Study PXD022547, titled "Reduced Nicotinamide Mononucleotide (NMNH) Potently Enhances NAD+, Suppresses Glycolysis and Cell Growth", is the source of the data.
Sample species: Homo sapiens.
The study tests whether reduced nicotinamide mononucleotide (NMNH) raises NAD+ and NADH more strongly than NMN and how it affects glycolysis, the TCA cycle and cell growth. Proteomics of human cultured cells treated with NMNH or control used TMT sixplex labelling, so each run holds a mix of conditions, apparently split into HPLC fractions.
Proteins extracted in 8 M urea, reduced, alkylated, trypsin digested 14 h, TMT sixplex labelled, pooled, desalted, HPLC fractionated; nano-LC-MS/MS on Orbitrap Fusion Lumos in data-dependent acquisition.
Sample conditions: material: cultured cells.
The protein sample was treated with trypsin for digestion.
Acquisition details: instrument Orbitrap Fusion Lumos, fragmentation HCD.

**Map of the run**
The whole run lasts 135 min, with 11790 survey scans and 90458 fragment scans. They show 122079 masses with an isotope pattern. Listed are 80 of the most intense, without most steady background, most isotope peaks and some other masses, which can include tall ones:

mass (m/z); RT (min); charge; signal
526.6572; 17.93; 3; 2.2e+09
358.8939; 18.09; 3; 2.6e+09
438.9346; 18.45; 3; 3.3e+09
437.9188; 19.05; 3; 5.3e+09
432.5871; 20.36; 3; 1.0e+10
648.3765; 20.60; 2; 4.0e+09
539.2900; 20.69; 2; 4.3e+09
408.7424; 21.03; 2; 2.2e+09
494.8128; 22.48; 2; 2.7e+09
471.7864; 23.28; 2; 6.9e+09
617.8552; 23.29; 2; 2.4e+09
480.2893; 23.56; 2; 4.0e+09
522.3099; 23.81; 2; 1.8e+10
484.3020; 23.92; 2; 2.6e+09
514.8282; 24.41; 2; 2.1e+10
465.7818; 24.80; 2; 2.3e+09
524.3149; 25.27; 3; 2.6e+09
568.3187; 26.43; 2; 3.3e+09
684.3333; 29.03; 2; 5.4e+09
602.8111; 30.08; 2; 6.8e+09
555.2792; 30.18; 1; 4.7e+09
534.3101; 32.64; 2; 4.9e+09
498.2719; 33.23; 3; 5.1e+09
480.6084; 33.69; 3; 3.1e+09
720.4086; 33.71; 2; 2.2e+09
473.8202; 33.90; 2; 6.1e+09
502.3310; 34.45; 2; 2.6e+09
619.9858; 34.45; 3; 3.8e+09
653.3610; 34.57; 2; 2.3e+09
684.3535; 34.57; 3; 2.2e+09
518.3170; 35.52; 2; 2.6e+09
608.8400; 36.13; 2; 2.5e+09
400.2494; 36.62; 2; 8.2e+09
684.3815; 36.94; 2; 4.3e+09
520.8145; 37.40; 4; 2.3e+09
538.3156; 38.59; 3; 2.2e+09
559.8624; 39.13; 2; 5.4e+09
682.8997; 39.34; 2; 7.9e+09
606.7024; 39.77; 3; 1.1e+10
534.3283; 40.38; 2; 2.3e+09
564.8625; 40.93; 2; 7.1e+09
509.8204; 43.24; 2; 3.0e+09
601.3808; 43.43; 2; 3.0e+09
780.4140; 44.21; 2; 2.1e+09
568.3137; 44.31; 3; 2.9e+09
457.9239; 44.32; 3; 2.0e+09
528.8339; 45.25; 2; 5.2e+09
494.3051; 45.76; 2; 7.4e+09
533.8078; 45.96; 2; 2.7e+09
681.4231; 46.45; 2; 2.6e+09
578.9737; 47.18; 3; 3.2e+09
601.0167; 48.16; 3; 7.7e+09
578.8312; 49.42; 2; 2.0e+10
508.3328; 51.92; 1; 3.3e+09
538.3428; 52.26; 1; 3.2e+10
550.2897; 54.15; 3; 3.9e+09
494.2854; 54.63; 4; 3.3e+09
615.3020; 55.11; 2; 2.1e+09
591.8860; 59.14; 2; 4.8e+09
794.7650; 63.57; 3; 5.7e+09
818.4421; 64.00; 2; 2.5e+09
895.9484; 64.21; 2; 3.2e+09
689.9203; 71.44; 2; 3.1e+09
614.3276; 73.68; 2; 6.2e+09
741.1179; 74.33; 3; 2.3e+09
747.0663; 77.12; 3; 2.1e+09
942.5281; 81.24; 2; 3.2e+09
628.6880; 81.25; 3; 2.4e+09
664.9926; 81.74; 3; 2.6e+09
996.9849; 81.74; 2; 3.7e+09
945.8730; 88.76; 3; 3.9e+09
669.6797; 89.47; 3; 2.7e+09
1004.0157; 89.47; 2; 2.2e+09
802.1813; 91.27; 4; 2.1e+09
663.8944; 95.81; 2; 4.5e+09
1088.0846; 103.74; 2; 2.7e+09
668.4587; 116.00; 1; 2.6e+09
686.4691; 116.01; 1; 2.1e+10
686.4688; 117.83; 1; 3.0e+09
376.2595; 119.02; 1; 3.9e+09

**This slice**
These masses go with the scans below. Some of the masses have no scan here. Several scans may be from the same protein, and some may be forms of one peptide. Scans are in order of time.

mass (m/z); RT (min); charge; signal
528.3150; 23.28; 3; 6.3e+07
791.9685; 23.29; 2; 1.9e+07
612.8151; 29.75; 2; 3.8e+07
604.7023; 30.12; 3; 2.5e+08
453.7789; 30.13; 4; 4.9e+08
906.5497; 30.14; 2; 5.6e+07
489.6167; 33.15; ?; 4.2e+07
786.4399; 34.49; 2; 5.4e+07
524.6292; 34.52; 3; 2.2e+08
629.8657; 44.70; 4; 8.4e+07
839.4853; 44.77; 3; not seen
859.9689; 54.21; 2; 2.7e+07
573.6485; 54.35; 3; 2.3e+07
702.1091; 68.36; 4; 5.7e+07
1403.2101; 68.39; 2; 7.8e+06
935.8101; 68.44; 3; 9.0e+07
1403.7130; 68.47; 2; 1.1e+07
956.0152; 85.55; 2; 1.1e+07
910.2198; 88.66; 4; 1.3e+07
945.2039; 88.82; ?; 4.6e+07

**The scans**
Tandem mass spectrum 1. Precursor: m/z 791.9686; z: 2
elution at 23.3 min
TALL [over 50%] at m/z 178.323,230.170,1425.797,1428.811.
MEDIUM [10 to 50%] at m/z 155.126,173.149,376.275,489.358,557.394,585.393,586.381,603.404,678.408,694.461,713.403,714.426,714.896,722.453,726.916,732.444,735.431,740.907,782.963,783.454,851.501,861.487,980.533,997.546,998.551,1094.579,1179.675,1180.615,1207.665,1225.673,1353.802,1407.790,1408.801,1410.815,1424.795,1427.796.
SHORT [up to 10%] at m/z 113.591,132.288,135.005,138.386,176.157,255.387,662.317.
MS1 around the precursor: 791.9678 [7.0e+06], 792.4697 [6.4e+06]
Fragment assignments:
376.275	y1
489.358	y2
603.404	y3
732.444	y4
861.487	y5
998.551	y6
678.408	y7^2
735.431	y8^2
585.393	b3
722.453	b4
851.501	b5
980.533	b6
1094.579	b7
1207.665	b8
586.381	y3-NH3
714.426	y4-H2O
726.916	y8-NH3^2
557.394	a3
694.461	a4
1179.675	a8
782.963	precursor-H2O^2
783.454	precursor-NH3^2
230.170	tag ion
Shortlist:
1) LNK[TMT6plex]HEENLK[TMT6plex] | secure
From: Large ribosomal subunit protein uL29 (RPL35, P42766)

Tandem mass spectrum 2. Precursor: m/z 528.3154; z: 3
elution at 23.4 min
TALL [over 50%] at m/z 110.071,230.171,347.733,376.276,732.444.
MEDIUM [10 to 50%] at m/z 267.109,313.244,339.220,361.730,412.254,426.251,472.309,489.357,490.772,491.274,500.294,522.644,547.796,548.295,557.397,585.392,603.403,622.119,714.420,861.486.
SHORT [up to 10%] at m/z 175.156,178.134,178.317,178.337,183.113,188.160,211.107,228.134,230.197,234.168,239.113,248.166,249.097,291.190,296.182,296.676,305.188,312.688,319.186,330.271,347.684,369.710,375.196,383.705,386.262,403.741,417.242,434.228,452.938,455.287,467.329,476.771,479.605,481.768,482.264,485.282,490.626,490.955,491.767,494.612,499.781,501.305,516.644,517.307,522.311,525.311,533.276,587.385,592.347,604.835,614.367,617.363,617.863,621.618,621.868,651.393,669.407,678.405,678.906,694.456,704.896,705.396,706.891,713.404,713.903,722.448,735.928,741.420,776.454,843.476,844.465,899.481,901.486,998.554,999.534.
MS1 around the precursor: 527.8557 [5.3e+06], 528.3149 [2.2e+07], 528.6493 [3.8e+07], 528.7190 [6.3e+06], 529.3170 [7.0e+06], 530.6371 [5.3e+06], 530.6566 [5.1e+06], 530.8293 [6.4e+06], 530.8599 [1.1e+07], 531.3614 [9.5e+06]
Same neutral mass as scan 1, in a different charge state and at about the same time. Shared peaks include scan 1's b4, y1, y2, y3, y4, y5, y6 and y7^2.
Fragment assignments:
376.276	y1
489.357	y2
603.403	y3
732.444	y4
861.486	y5
998.554	y6
499.781	y6^2
678.405	y7^2
228.134	b2
585.392	b3
722.448	b4
361.730	b4^2
426.251	b5^2
490.772	b6^2
547.796	b7^2
843.476	y5-H2O
844.465	y5-NH3
669.407	y7-H2O^2
211.107	b2-NH3
417.242	b5-H2O^2
481.768	b6-H2O^2
482.264	b6-NH3^2
557.397	a3
694.456	a4
522.311	precursor-H2O^3
522.644	precursor-NH3^3
239.113	internal HE-CO
249.097	internal HE-H2O
267.109	internal HE
472.309	internal NK[TMT6plex]
110.071	imm. H
230.171	tag ion
548.295	b7^2 M+1
Shortlist:
1) LNK[TMT6plex]HEENLK[TMT6plex] | secure
From: Large ribosomal subunit protein uL29 (RPL35, P42766)

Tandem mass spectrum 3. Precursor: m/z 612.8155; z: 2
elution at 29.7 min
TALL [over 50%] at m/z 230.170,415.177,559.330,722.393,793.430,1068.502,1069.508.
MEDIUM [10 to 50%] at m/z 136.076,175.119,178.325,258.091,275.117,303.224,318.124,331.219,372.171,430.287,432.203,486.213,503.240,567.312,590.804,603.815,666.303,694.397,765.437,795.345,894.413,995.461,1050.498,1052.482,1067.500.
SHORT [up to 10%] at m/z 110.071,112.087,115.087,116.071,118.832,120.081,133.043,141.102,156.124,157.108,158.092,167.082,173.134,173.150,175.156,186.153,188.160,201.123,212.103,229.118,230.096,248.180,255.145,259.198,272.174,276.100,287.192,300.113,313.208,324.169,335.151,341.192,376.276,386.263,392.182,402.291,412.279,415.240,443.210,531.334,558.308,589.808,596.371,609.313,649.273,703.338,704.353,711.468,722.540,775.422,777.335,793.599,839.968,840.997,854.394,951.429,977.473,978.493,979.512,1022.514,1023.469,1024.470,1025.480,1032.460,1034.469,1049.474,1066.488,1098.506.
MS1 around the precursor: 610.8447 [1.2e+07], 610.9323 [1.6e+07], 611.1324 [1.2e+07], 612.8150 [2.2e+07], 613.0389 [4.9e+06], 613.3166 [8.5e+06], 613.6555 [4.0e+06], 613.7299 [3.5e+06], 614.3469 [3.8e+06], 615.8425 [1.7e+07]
Fragment assignments:
175.119	y1
335.151	y2
432.203	y3
503.240	y4
666.303	y5
795.345	y6
894.413	y7
331.219	b1
430.287	b2
559.330	b3
722.393	b4
793.430	b5
157.108	y1-H2O
158.092	y1-NH3
318.124	y2-NH3
415.177	y3-NH3
486.213	y4-NH3
649.273	y5-NH3
777.335	y6-H2O
412.279	b2-H2O
775.422	b5-H2O
303.224	a1
402.291	a2
531.334	a3
694.397	a4
765.437	a5
603.815	precursor-H2O^2
201.123	internal VE-CO
229.118	internal VE
230.096	internal PC[Carbamidomethyl]-CO
258.091	internal PC[Carbamidomethyl]
392.182	internal VEY
112.087	imm. R-NH3
133.043	imm. C(cam)
136.076	imm. Y
230.170	tag ion
Shortlist:
1) [TMT6plex]-TVEYAPC[Carbamidomethyl]R | secure
From: Integrin alpha-V (ITGAV, P06756)

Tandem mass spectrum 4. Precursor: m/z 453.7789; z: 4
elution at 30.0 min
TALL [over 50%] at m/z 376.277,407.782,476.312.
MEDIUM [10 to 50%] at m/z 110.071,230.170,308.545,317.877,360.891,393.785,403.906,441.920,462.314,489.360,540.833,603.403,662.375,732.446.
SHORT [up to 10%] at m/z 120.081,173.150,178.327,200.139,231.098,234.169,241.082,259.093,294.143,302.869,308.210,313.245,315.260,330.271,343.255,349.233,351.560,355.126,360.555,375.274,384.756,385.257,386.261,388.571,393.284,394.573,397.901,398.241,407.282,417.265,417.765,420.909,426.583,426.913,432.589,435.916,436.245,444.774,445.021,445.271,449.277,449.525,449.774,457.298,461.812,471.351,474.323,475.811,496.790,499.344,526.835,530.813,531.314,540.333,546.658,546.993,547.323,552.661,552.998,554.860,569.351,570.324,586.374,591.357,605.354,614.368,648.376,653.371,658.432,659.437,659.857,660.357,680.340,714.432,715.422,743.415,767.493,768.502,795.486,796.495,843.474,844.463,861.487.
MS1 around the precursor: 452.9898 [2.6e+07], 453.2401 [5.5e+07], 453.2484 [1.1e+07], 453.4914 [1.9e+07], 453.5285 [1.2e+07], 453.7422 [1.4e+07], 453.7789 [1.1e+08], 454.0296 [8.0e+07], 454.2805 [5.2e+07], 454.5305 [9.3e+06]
Compared with scan 2, this peptide measures about 229.16 Da heavier. Recurring here: that scan's y1, y2, y3, y4 and y5. Moved by the same mass, divided by the ion's charge: that scan's b2 to 457.298, b4^2 to 476.312, b5^2 to 540.833, b6^2 to 605.354, b7^2 to 662.375.
Fragment assignments:
376.277	y1
489.360	y2
603.403	y3
732.446	y4
861.487	y5
343.255	b1
457.298	b2
407.782	b3^2
476.312	b4^2
317.877	b4^3
540.833	b5^2
360.891	b5^3
605.354	b6^2
403.906	b6^3
662.375	b7^2
441.920	b7^3
471.351	y2-H2O
586.374	y3-NH3
714.432	y4-H2O
715.422	y4-NH3
843.474	y5-H2O
844.463	y5-NH3
653.371	b7-H2O^2
315.260	a1
449.277	precursor-H2O^4
449.525	precursor-NH3^4
231.098	internal EE-CO
241.082	internal EE-H2O
259.093	internal EE
110.071	imm. H
230.170	tag ion
449.774	precursor-NH3^4 M+1
Shortlist:
1) [TMT6plex]-LNK[TMT6plex]HEENLK[TMT6plex] | secure
From: Large ribosomal subunit protein uL29 (RPL35, P42766)

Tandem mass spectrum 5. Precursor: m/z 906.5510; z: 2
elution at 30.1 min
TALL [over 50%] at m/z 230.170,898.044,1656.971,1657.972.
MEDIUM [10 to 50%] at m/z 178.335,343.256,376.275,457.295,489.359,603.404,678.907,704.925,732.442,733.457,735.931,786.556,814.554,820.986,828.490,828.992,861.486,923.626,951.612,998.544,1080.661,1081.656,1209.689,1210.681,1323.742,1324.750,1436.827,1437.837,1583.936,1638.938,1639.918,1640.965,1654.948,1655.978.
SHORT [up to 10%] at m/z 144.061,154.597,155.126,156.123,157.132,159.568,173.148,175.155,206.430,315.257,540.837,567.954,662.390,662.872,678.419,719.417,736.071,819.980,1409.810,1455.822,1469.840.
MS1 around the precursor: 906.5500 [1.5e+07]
Same neutral mass as scan 4, at another charge and at about the same time. The peaks in common include that scan's b1, b2, b5^2, y1, y2, y3, y4 and y5.
Fragment assignments:
376.275	y1
489.359	y2
603.404	y3
732.442	y4
861.486	y5
998.544	y6
1469.840	y8
343.256	b1
457.295	b2
814.554	b3
951.612	b4
1080.661	b5
540.837	b5^2
1209.689	b6
1323.742	b7
1436.827	b8
315.257	a1
786.556	a3
898.044	precursor-NH3^2
230.170	tag ion
1081.656	b5 M+1
1324.750	b7 M+1
1437.837	b8 M+1
Shortlist:
1) [TMT6plex]-LNK[TMT6plex]HEENLK[TMT6plex] | secure
From: Large ribosomal subunit protein uL29 (RPL35, P42766)

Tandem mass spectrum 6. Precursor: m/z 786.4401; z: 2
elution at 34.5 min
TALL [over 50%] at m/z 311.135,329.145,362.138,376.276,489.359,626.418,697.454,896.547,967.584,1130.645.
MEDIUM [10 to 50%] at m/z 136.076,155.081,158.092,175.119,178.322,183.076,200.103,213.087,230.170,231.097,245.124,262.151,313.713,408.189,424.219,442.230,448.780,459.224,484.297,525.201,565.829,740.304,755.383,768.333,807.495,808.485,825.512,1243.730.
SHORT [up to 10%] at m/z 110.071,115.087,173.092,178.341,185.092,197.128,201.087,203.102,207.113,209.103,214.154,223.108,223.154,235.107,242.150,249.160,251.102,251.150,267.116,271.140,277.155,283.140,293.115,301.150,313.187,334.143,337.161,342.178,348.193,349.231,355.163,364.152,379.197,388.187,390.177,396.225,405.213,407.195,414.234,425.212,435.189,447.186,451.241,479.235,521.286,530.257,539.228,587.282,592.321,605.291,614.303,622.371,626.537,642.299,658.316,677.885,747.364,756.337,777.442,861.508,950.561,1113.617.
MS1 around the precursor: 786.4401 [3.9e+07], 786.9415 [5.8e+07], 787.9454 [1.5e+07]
Fragment assignments:
376.276	y1
489.359	y2
626.418	y3
697.454	y4
825.512	y5
896.547	y6
448.780	y6^2
967.584	y7
484.297	y7^2
1130.645	y8
565.829	y8^2
1243.730	y9
622.371	y9^2
201.087	b2
329.145	b3
442.230	b4
605.291	b5
747.364	b7
808.485	y5-NH3
950.561	y7-NH3
1113.617	y8-NH3
677.885	y10-NH3^2
183.076	b2-H2O
311.135	b3-H2O
424.219	b4-H2O
587.282	b5-H2O
658.316	b6-H2O
173.092	a2
301.150	a3
414.234	a4
777.442	precursor-H2O^2
200.103	internal AQ
207.113	internal YA-CO
209.103	internal AH
214.154	internal QL-CO
223.154	internal HL-CO
235.107	internal YA
242.150	internal QL
249.160	internal LY-CO
251.150	internal HL
271.140	internal AAQ
277.155	internal LY
313.187	internal AQL
337.161	internal QAH
342.178	internal AAQA
348.193	internal LYA
405.213	internal QLY
110.071	imm. H
136.076	imm. Y
230.170	tag ion
Shortlist:
1) EAQLYAAQAHLK[TMT6plex] | secure
From: Nuclear autoantigenic sperm protein (NASP, P49321)

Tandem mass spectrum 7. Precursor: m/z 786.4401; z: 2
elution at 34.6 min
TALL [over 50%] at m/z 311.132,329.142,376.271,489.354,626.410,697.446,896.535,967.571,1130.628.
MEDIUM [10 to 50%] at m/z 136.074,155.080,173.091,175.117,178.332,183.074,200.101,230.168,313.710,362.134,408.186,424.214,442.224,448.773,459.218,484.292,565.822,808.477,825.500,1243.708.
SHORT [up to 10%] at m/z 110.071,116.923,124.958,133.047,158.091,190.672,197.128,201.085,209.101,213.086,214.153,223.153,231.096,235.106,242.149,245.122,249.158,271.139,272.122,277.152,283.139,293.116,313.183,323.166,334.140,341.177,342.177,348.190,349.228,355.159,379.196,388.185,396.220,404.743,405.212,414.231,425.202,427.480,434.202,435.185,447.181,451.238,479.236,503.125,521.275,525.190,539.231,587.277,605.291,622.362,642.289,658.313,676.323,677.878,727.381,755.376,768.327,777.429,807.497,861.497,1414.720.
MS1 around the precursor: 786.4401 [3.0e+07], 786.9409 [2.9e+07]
Same precursor as scan 6 and at about the same time. Recurring here: that scan's y6, y6^2, y7, y7^2, y8, y8^2, y9 and y9^2.
Fragment assignments:
376.271	y1
489.354	y2
626.410	y3
697.446	y4
825.500	y5
896.535	y6
448.773	y6^2
967.571	y7
484.292	y7^2
1130.628	y8
565.822	y8^2
1243.708	y9
622.362	y9^2
201.085	b2
329.142	b3
442.224	b4
605.291	b5
676.323	b6
808.477	y5-NH3
677.878	y10-NH3^2
183.074	b2-H2O
311.132	b3-H2O
424.214	b4-H2O
425.202	b4-NH3
587.277	b5-H2O
658.313	b6-H2O
173.091	a2
414.231	a4
777.429	precursor-H2O^2
200.101	internal AQ
209.101	internal AH
214.153	internal QL-CO
235.106	internal YA
242.149	internal QL
249.158	internal LY-CO
271.139	internal AAQ
277.152	internal LY
313.183	internal AQL
348.190	internal LYA
110.071	imm. H
136.074	imm. Y
230.168	tag ion
Shortlist:
1) EAQLYAAQAHLK[TMT6plex] | secure
From: Nuclear autoantigenic sperm protein (NASP, P49321)

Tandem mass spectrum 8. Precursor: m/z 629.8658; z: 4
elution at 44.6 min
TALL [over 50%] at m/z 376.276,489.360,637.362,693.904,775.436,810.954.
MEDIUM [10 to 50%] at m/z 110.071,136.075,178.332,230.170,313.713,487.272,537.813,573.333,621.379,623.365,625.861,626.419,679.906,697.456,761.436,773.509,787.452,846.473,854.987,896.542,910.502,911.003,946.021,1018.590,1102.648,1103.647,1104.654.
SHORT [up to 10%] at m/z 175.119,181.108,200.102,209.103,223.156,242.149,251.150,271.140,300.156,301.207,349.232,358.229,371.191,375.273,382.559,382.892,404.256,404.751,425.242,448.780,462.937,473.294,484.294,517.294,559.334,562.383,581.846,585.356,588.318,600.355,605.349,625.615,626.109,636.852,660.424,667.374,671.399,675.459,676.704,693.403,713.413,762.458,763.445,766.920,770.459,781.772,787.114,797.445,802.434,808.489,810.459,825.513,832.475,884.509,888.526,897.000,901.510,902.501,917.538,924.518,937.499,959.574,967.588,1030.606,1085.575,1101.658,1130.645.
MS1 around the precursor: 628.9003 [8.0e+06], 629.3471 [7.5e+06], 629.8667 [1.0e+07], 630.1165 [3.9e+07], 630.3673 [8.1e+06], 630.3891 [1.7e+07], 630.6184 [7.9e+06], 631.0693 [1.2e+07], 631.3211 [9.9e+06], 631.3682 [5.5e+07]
Against scan 6, this peptide measures about 944.57 Da heavier. Recurring here: that scan's y2, y3, y4, y5, y6^2, y7, y7^2 and y8.
Fragment assignments:
376.276	y1
489.360	y2
626.419	y3
313.713	y3^2
697.456	y4
349.232	y4^2
825.513	y5
448.780	y6^2
967.588	y7
484.294	y7^2
1130.645	y8
358.229	b1
487.272	b2
588.318	b3
473.294	b4^2
537.813	b5^2
573.333	b6^2
637.362	b7^2
693.904	b8^2
775.436	b9^2
810.954	b10^2
846.473	b11^2
910.502	b12^2
946.021	b13^2
676.704	b14^3
808.489	y5-NH3
404.751	y5-NH3^2
713.413	y11-NH3^2
766.920	b9-NH3^2
802.434	b10-NH3^2
937.499	b13-NH3^2
625.615	precursor-NH3^4
181.108	internal AH-CO
200.102	internal AQ
209.103	internal AH
223.156	internal HL-CO
242.149	internal QL
251.150	internal HL
271.140	internal AAQ
110.071	imm. H
136.075	imm. Y
230.170	tag ion
625.861	precursor-NH3^4 M+1
626.109	precursor-NH3^4 M+2
911.003	b12^2 M+1
Shortlist:
1) [TMT6plex]-QETK[TMT6plex]EAQLYAAQAHLK[TMT6plex] | secure
From: Nuclear autoantigenic sperm protein (NASP, P49321)

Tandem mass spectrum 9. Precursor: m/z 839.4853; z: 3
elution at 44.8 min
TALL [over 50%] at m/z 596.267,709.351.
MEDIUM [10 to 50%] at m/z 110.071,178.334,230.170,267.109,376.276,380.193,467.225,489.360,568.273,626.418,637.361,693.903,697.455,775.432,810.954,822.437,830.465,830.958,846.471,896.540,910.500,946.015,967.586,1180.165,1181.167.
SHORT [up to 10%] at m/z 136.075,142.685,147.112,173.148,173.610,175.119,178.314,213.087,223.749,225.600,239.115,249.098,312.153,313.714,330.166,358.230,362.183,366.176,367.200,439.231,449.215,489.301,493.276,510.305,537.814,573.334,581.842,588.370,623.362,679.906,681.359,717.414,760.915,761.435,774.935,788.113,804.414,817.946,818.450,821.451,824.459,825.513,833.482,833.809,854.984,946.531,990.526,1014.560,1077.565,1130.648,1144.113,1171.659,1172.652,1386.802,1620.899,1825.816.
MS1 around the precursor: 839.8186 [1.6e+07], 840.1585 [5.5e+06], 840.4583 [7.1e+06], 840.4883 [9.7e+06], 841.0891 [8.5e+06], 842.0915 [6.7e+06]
The same neutral mass as scan 8, at another charge and at about the same time. Recurring here: scan 8's y1, y2, y3, y3^2, y4, y5, y7 and y8.
Fragment assignments:
376.276	y1
489.360	y2
626.418	y3
313.714	y3^2
697.455	y4
825.513	y5
967.586	y7
1130.648	y8
358.230	b1
537.814	b5^2
573.334	b6^2
637.361	b7^2
1386.802	b8
693.903	b8^2
775.432	b9^2
1620.899	b10
810.954	b10^2
846.471	b11^2
910.500	b12^2
946.015	b13^2
833.482	precursor-H2O^3
833.809	precursor-NH3^3
110.071	imm. H
136.075	imm. Y
230.170	tag ion
Shortlist:
1) [TMT6plex]-QETK[TMT6plex]EAQLYAAQAHLK[TMT6plex] | secure
From: Nuclear autoantigenic sperm protein (NASP, P49321)

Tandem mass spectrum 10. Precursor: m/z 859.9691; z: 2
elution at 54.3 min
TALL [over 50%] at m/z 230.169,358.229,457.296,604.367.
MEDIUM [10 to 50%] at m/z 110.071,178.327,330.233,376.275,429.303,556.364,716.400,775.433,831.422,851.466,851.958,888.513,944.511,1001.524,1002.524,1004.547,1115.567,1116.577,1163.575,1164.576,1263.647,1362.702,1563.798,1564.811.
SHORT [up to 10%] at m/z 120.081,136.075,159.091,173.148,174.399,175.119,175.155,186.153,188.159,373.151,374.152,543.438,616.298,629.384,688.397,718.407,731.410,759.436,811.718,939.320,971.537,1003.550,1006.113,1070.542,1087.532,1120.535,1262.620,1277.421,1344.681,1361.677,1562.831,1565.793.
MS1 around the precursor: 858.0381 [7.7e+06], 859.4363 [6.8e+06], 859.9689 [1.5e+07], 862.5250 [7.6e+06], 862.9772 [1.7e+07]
Fragment assignments:
376.275	y1
604.367	y3
718.407	y4
775.433	y5
888.513	y6
1003.550	y7
1163.575	y8
358.229	b1
457.296	b2
556.364	b3
716.400	b4
831.422	b5
944.511	b6
1001.524	b7
1115.567	b8
1344.681	y10-NH3
330.233	a1
429.303	a2
688.397	a4
851.466	precursor-NH3^2
230.169	tag ion
1002.524	b7 M+1
1116.577	b8 M+1
Shortlist:
1) [TMT6plex]-QVVC[Carbamidomethyl]DLGNPMK[TMT6plex] | secure
From: Integrin alpha-V (ITGAV, P06756)

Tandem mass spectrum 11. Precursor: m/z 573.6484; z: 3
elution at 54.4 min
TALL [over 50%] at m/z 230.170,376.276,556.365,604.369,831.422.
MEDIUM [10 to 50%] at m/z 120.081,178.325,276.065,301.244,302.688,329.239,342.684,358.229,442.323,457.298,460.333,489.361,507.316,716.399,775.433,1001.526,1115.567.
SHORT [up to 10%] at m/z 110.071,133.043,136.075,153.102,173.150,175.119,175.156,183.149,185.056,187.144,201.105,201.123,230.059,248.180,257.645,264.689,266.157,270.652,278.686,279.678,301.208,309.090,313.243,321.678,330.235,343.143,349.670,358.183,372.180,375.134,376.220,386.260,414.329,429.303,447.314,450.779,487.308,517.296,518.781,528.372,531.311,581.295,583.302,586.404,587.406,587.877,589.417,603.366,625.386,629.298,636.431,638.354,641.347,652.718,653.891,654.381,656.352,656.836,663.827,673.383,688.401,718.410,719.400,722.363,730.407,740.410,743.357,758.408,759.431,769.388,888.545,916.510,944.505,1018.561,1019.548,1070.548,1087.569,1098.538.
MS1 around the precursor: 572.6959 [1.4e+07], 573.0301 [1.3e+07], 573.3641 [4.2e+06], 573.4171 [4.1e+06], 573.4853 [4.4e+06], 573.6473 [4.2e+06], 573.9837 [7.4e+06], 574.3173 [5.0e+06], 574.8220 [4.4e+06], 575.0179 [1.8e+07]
Same neutral mass as scan 10, at another charge and at about the same time. Recurring here: that scan's b5, b6, b7, b8, y1, y3, y4 and y5.
Fragment assignments:
376.276	y1
507.316	y2
604.369	y3
302.688	y3^2
718.410	y4
775.433	y5
358.229	b1
457.298	b2
556.365	b3
716.399	b4
831.422	b5
944.505	b6
1001.526	b7
1115.567	b8
758.408	y5-NH3
1098.538	b8-NH3
330.235	a1
429.303	a2
528.372	a3
688.401	a4
916.510	a6
276.065	internal C[Carbamidomethyl]D
343.143	internal NPM
375.134	internal VC[Carbamidomethyl]D
133.043	imm. C(cam)
230.170	tag ion
Shortlist:
1) [TMT6plex]-QVVC[Carbamidomethyl]DLGNPMK[TMT6plex] | secure
From: Integrin alpha-V (ITGAV, P06756)

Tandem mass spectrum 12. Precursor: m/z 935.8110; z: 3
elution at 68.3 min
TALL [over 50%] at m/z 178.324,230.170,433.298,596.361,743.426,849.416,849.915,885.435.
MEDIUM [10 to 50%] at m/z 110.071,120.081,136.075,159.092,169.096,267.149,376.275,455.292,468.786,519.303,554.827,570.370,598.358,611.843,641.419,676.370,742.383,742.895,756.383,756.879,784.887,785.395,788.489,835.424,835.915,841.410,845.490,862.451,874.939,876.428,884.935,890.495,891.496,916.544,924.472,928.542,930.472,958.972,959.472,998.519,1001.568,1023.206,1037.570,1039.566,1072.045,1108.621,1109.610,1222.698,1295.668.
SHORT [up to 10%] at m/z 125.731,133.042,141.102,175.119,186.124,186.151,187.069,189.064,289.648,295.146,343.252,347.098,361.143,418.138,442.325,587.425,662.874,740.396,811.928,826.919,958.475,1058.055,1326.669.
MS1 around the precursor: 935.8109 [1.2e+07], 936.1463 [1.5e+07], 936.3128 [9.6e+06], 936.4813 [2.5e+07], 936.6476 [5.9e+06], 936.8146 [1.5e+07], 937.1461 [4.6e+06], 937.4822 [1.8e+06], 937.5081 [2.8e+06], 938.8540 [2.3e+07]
Fragment assignments:
376.275	y1
433.298	y2
596.361	y3
743.426	y4
890.495	y5
1037.570	y6
587.425	b1
468.786	b4^2
519.303	b5^2
1108.621	b6
554.827	b6^2
1222.698	b7
611.843	b7^2
676.370	b8^2
756.383	b9^2
784.887	b10^2
849.416	b11^2
884.935	b12^2
958.475	b13^2
876.428	b12-NH3^2
418.138	internal C[Carbamidomethyl]GEA
120.081	imm. F
133.042	imm. C(cam)
136.075	imm. Y
230.170	tag ion
756.879	b9^2 M+1
785.395	b10^2 M+1
849.915	b11^2 M+1
891.496	y5 M+1
Shortlist:
1) [TMT6plex]-K[TMT6plex]YGETANEC[Carbamidomethyl]GEAFFFYGK[TMT6plex] | secure
From: Nuclear autoantigenic sperm protein (NASP, P49321)

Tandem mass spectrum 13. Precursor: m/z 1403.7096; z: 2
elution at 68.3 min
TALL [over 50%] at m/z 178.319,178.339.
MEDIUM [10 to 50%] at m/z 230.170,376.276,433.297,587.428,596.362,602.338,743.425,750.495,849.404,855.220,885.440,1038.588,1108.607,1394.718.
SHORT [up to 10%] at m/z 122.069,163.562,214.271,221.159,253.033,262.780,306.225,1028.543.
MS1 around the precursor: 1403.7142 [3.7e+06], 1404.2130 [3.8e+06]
Fragment assignments:
376.276	y1
433.297	y2
596.362	y3
743.425	y4
1108.607	y7
587.428	b1
750.495	b2
849.404	b11^2
1394.718	precursor-NH3^2
230.170	tag ion
Shortlist:
1) [TMT6plex]-K[TMT6plex]YGETANEC[Carbamidomethyl]GEAFFFYGK[TMT6plex] via the M+1 peak | probable
From: Nuclear autoantigenic sperm protein (NASP, P49321)

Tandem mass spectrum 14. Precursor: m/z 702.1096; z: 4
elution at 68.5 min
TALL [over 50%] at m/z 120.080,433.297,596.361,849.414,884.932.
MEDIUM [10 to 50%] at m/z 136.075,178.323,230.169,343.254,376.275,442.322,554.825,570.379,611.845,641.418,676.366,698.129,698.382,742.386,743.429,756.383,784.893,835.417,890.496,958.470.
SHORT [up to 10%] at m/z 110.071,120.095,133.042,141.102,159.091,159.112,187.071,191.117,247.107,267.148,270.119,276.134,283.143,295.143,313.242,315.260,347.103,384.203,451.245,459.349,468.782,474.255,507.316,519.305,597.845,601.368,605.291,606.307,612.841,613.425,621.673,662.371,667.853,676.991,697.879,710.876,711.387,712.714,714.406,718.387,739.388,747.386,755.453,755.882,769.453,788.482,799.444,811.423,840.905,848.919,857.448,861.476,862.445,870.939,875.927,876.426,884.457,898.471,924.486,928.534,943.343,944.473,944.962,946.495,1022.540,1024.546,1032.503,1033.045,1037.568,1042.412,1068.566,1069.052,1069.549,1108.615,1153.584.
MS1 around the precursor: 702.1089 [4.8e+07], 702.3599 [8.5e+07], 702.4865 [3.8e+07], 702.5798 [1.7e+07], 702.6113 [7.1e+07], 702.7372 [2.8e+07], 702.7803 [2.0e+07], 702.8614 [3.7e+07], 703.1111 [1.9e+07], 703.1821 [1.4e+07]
The same neutral mass as scan 12, at another charge and at about the same time. Shared peaks include scan 12's b12^2, b13^2, y1, y2, y3, y4, y5 and y6.
Fragment assignments:
376.275	y1
433.297	y2
596.361	y3
743.429	y4
890.496	y5
1037.568	y6
468.782	b4^2
519.305	b5^2
554.825	b6^2
611.845	b7^2
676.366	b8^2
756.383	b9^2
784.893	b10^2
849.414	b11^2
884.932	b12^2
958.470	b13^2
667.853	b8-NH3^2
840.905	b11-NH3^2
875.927	b12-H2O^2
876.426	b12-NH3^2
187.071	internal GE
267.148	internal FF-CO
295.143	internal FF
347.103	internal EC[Carbamidomethyl]G
120.080	imm. F
133.042	imm. C(cam)
136.075	imm. Y
230.169	tag ion
Shortlist:
1) [TMT6plex]-K[TMT6plex]YGETANEC[Carbamidomethyl]GEAFFFYGK[TMT6plex] | secure
From: Nuclear autoantigenic sperm protein (NASP, P49321)

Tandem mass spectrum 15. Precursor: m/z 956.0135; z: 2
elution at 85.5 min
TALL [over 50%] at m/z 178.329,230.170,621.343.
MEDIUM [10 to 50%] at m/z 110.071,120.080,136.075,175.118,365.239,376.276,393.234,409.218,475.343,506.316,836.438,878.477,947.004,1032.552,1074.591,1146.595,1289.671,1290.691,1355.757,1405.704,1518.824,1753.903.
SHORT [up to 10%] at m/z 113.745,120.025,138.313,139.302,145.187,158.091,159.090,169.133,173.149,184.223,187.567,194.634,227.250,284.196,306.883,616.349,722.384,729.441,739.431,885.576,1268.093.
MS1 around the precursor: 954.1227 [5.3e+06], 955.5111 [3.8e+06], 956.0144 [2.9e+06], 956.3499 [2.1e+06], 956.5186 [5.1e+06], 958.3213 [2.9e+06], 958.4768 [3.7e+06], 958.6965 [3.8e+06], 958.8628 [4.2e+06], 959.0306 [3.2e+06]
Fragment assignments: -
Shortlist: no confident match

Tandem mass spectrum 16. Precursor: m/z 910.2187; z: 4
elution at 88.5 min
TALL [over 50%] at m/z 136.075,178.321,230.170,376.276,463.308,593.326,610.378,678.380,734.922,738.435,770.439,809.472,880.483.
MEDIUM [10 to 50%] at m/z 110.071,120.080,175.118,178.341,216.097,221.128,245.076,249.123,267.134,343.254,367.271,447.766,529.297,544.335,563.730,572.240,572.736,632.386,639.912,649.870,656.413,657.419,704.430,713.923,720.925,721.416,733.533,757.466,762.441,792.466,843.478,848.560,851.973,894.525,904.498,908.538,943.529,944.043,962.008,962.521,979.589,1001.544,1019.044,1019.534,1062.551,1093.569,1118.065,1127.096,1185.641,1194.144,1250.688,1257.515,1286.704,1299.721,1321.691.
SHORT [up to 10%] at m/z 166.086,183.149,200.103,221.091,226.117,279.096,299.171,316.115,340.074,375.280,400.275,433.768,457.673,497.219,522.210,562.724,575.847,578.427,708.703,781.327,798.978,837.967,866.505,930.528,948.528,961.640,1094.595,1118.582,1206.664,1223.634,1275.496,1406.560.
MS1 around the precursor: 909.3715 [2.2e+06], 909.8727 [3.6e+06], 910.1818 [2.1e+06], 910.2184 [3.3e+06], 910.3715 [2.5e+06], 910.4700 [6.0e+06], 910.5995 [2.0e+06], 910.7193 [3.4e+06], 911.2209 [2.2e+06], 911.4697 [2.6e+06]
Fragment assignments:
376.276	y1
463.308	y2
610.378	y3
738.435	y4
809.472	y5
908.538	y6
343.254	b1
656.413	b4
757.466	b5
894.525	b6
447.766	b6^2
529.297	b7^2
1185.641	b8
593.326	b8^2
649.870	b9^2
678.380	b10^2
734.922	b11^2
770.439	b12^2
851.973	b13^2
880.483	b14^2
962.008	b15^2
1019.044	b16^2
1062.551	b17^2
1118.065	b18-NH3^2
200.103	internal AQ
216.097	internal SQ
221.091	internal YG
245.076	internal DE
279.096	internal YD
299.171	internal QLG
316.115	internal DEA
110.071	imm. H
120.080	imm. F
136.075	imm. Y
230.170	tag ion
Shortlist:
1) [TMT6plex]-LLAETHYQLGLAYGYNSQYDEAVAQFSK[TMT6plex] | secure
From: Nuclear autoantigenic sperm protein (NASP, P49321)

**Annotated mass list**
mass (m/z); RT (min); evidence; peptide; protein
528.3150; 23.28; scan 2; LNK[TMT6plex]HEENLK[TMT6plex]; RPL35
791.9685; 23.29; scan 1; LNK[TMT6plex]HEENLK[TMT6plex]; RPL35
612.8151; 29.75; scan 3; [TMT6plex]-TVEYAPC[Carbamidomethyl]R; ITGAV
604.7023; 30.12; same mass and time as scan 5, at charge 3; [TMT6plex]-LNK[TMT6plex]HEENLK[TMT6plex]; RPL35
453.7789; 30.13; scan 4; [TMT6plex]-LNK[TMT6plex]HEENLK[TMT6plex]; RPL35
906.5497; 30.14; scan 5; [TMT6plex]-LNK[TMT6plex]HEENLK[TMT6plex]; RPL35
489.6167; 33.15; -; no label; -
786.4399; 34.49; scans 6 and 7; EAQLYAAQAHLK[TMT6plex]; NASP
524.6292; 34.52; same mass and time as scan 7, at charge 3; EAQLYAAQAHLK[TMT6plex]; NASP
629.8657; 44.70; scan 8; [TMT6plex]-QETK[TMT6plex]EAQLYAAQAHLK[TMT6plex]; NASP
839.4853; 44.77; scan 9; [TMT6plex]-QETK[TMT6plex]EAQLYAAQAHLK[TMT6plex]; NASP
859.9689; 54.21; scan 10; [TMT6plex]-QVVC[Carbamidomethyl]DLGNPMK[TMT6plex]; ITGAV
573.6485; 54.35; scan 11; [TMT6plex]-QVVC[Carbamidomethyl]DLGNPMK[TMT6plex]; ITGAV
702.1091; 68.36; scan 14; [TMT6plex]-K[TMT6plex]YGETANEC[Carbamidomethyl]GEAFFFYGK[TMT6plex]; NASP
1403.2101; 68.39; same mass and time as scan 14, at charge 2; [TMT6plex]-K[TMT6plex]YGETANEC[Carbamidomethyl]GEAFFFYGK[TMT6plex]; NASP
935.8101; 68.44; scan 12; [TMT6plex]-K[TMT6plex]YGETANEC[Carbamidomethyl]GEAFFFYGK[TMT6plex]; NASP
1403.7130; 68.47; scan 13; [TMT6plex]-K[TMT6plex]YGETANEC[Carbamidomethyl]GEAFFFYGK[TMT6plex] via the M+1 peak; NASP
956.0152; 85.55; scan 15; no label; -
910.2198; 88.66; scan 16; [TMT6plex]-LLAETHYQLGLAYGYNSQYDEAVAQFSK[TMT6plex]; NASP
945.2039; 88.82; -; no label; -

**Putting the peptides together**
- Scans 3, 10 and 11: 2 peptides of Integrin alpha-V (ITGAV, P06756). These scans cover residues 166-173 and 708-718 of its 1048 residues.
- Scans 6, 7, 8, 9, 12, 13, 14 and 16: 4 peptides of Nuclear autoantigenic sperm protein (NASP, P49321). These scans cover residues 76-93, 532-547 and 582-609 of its 788 residues.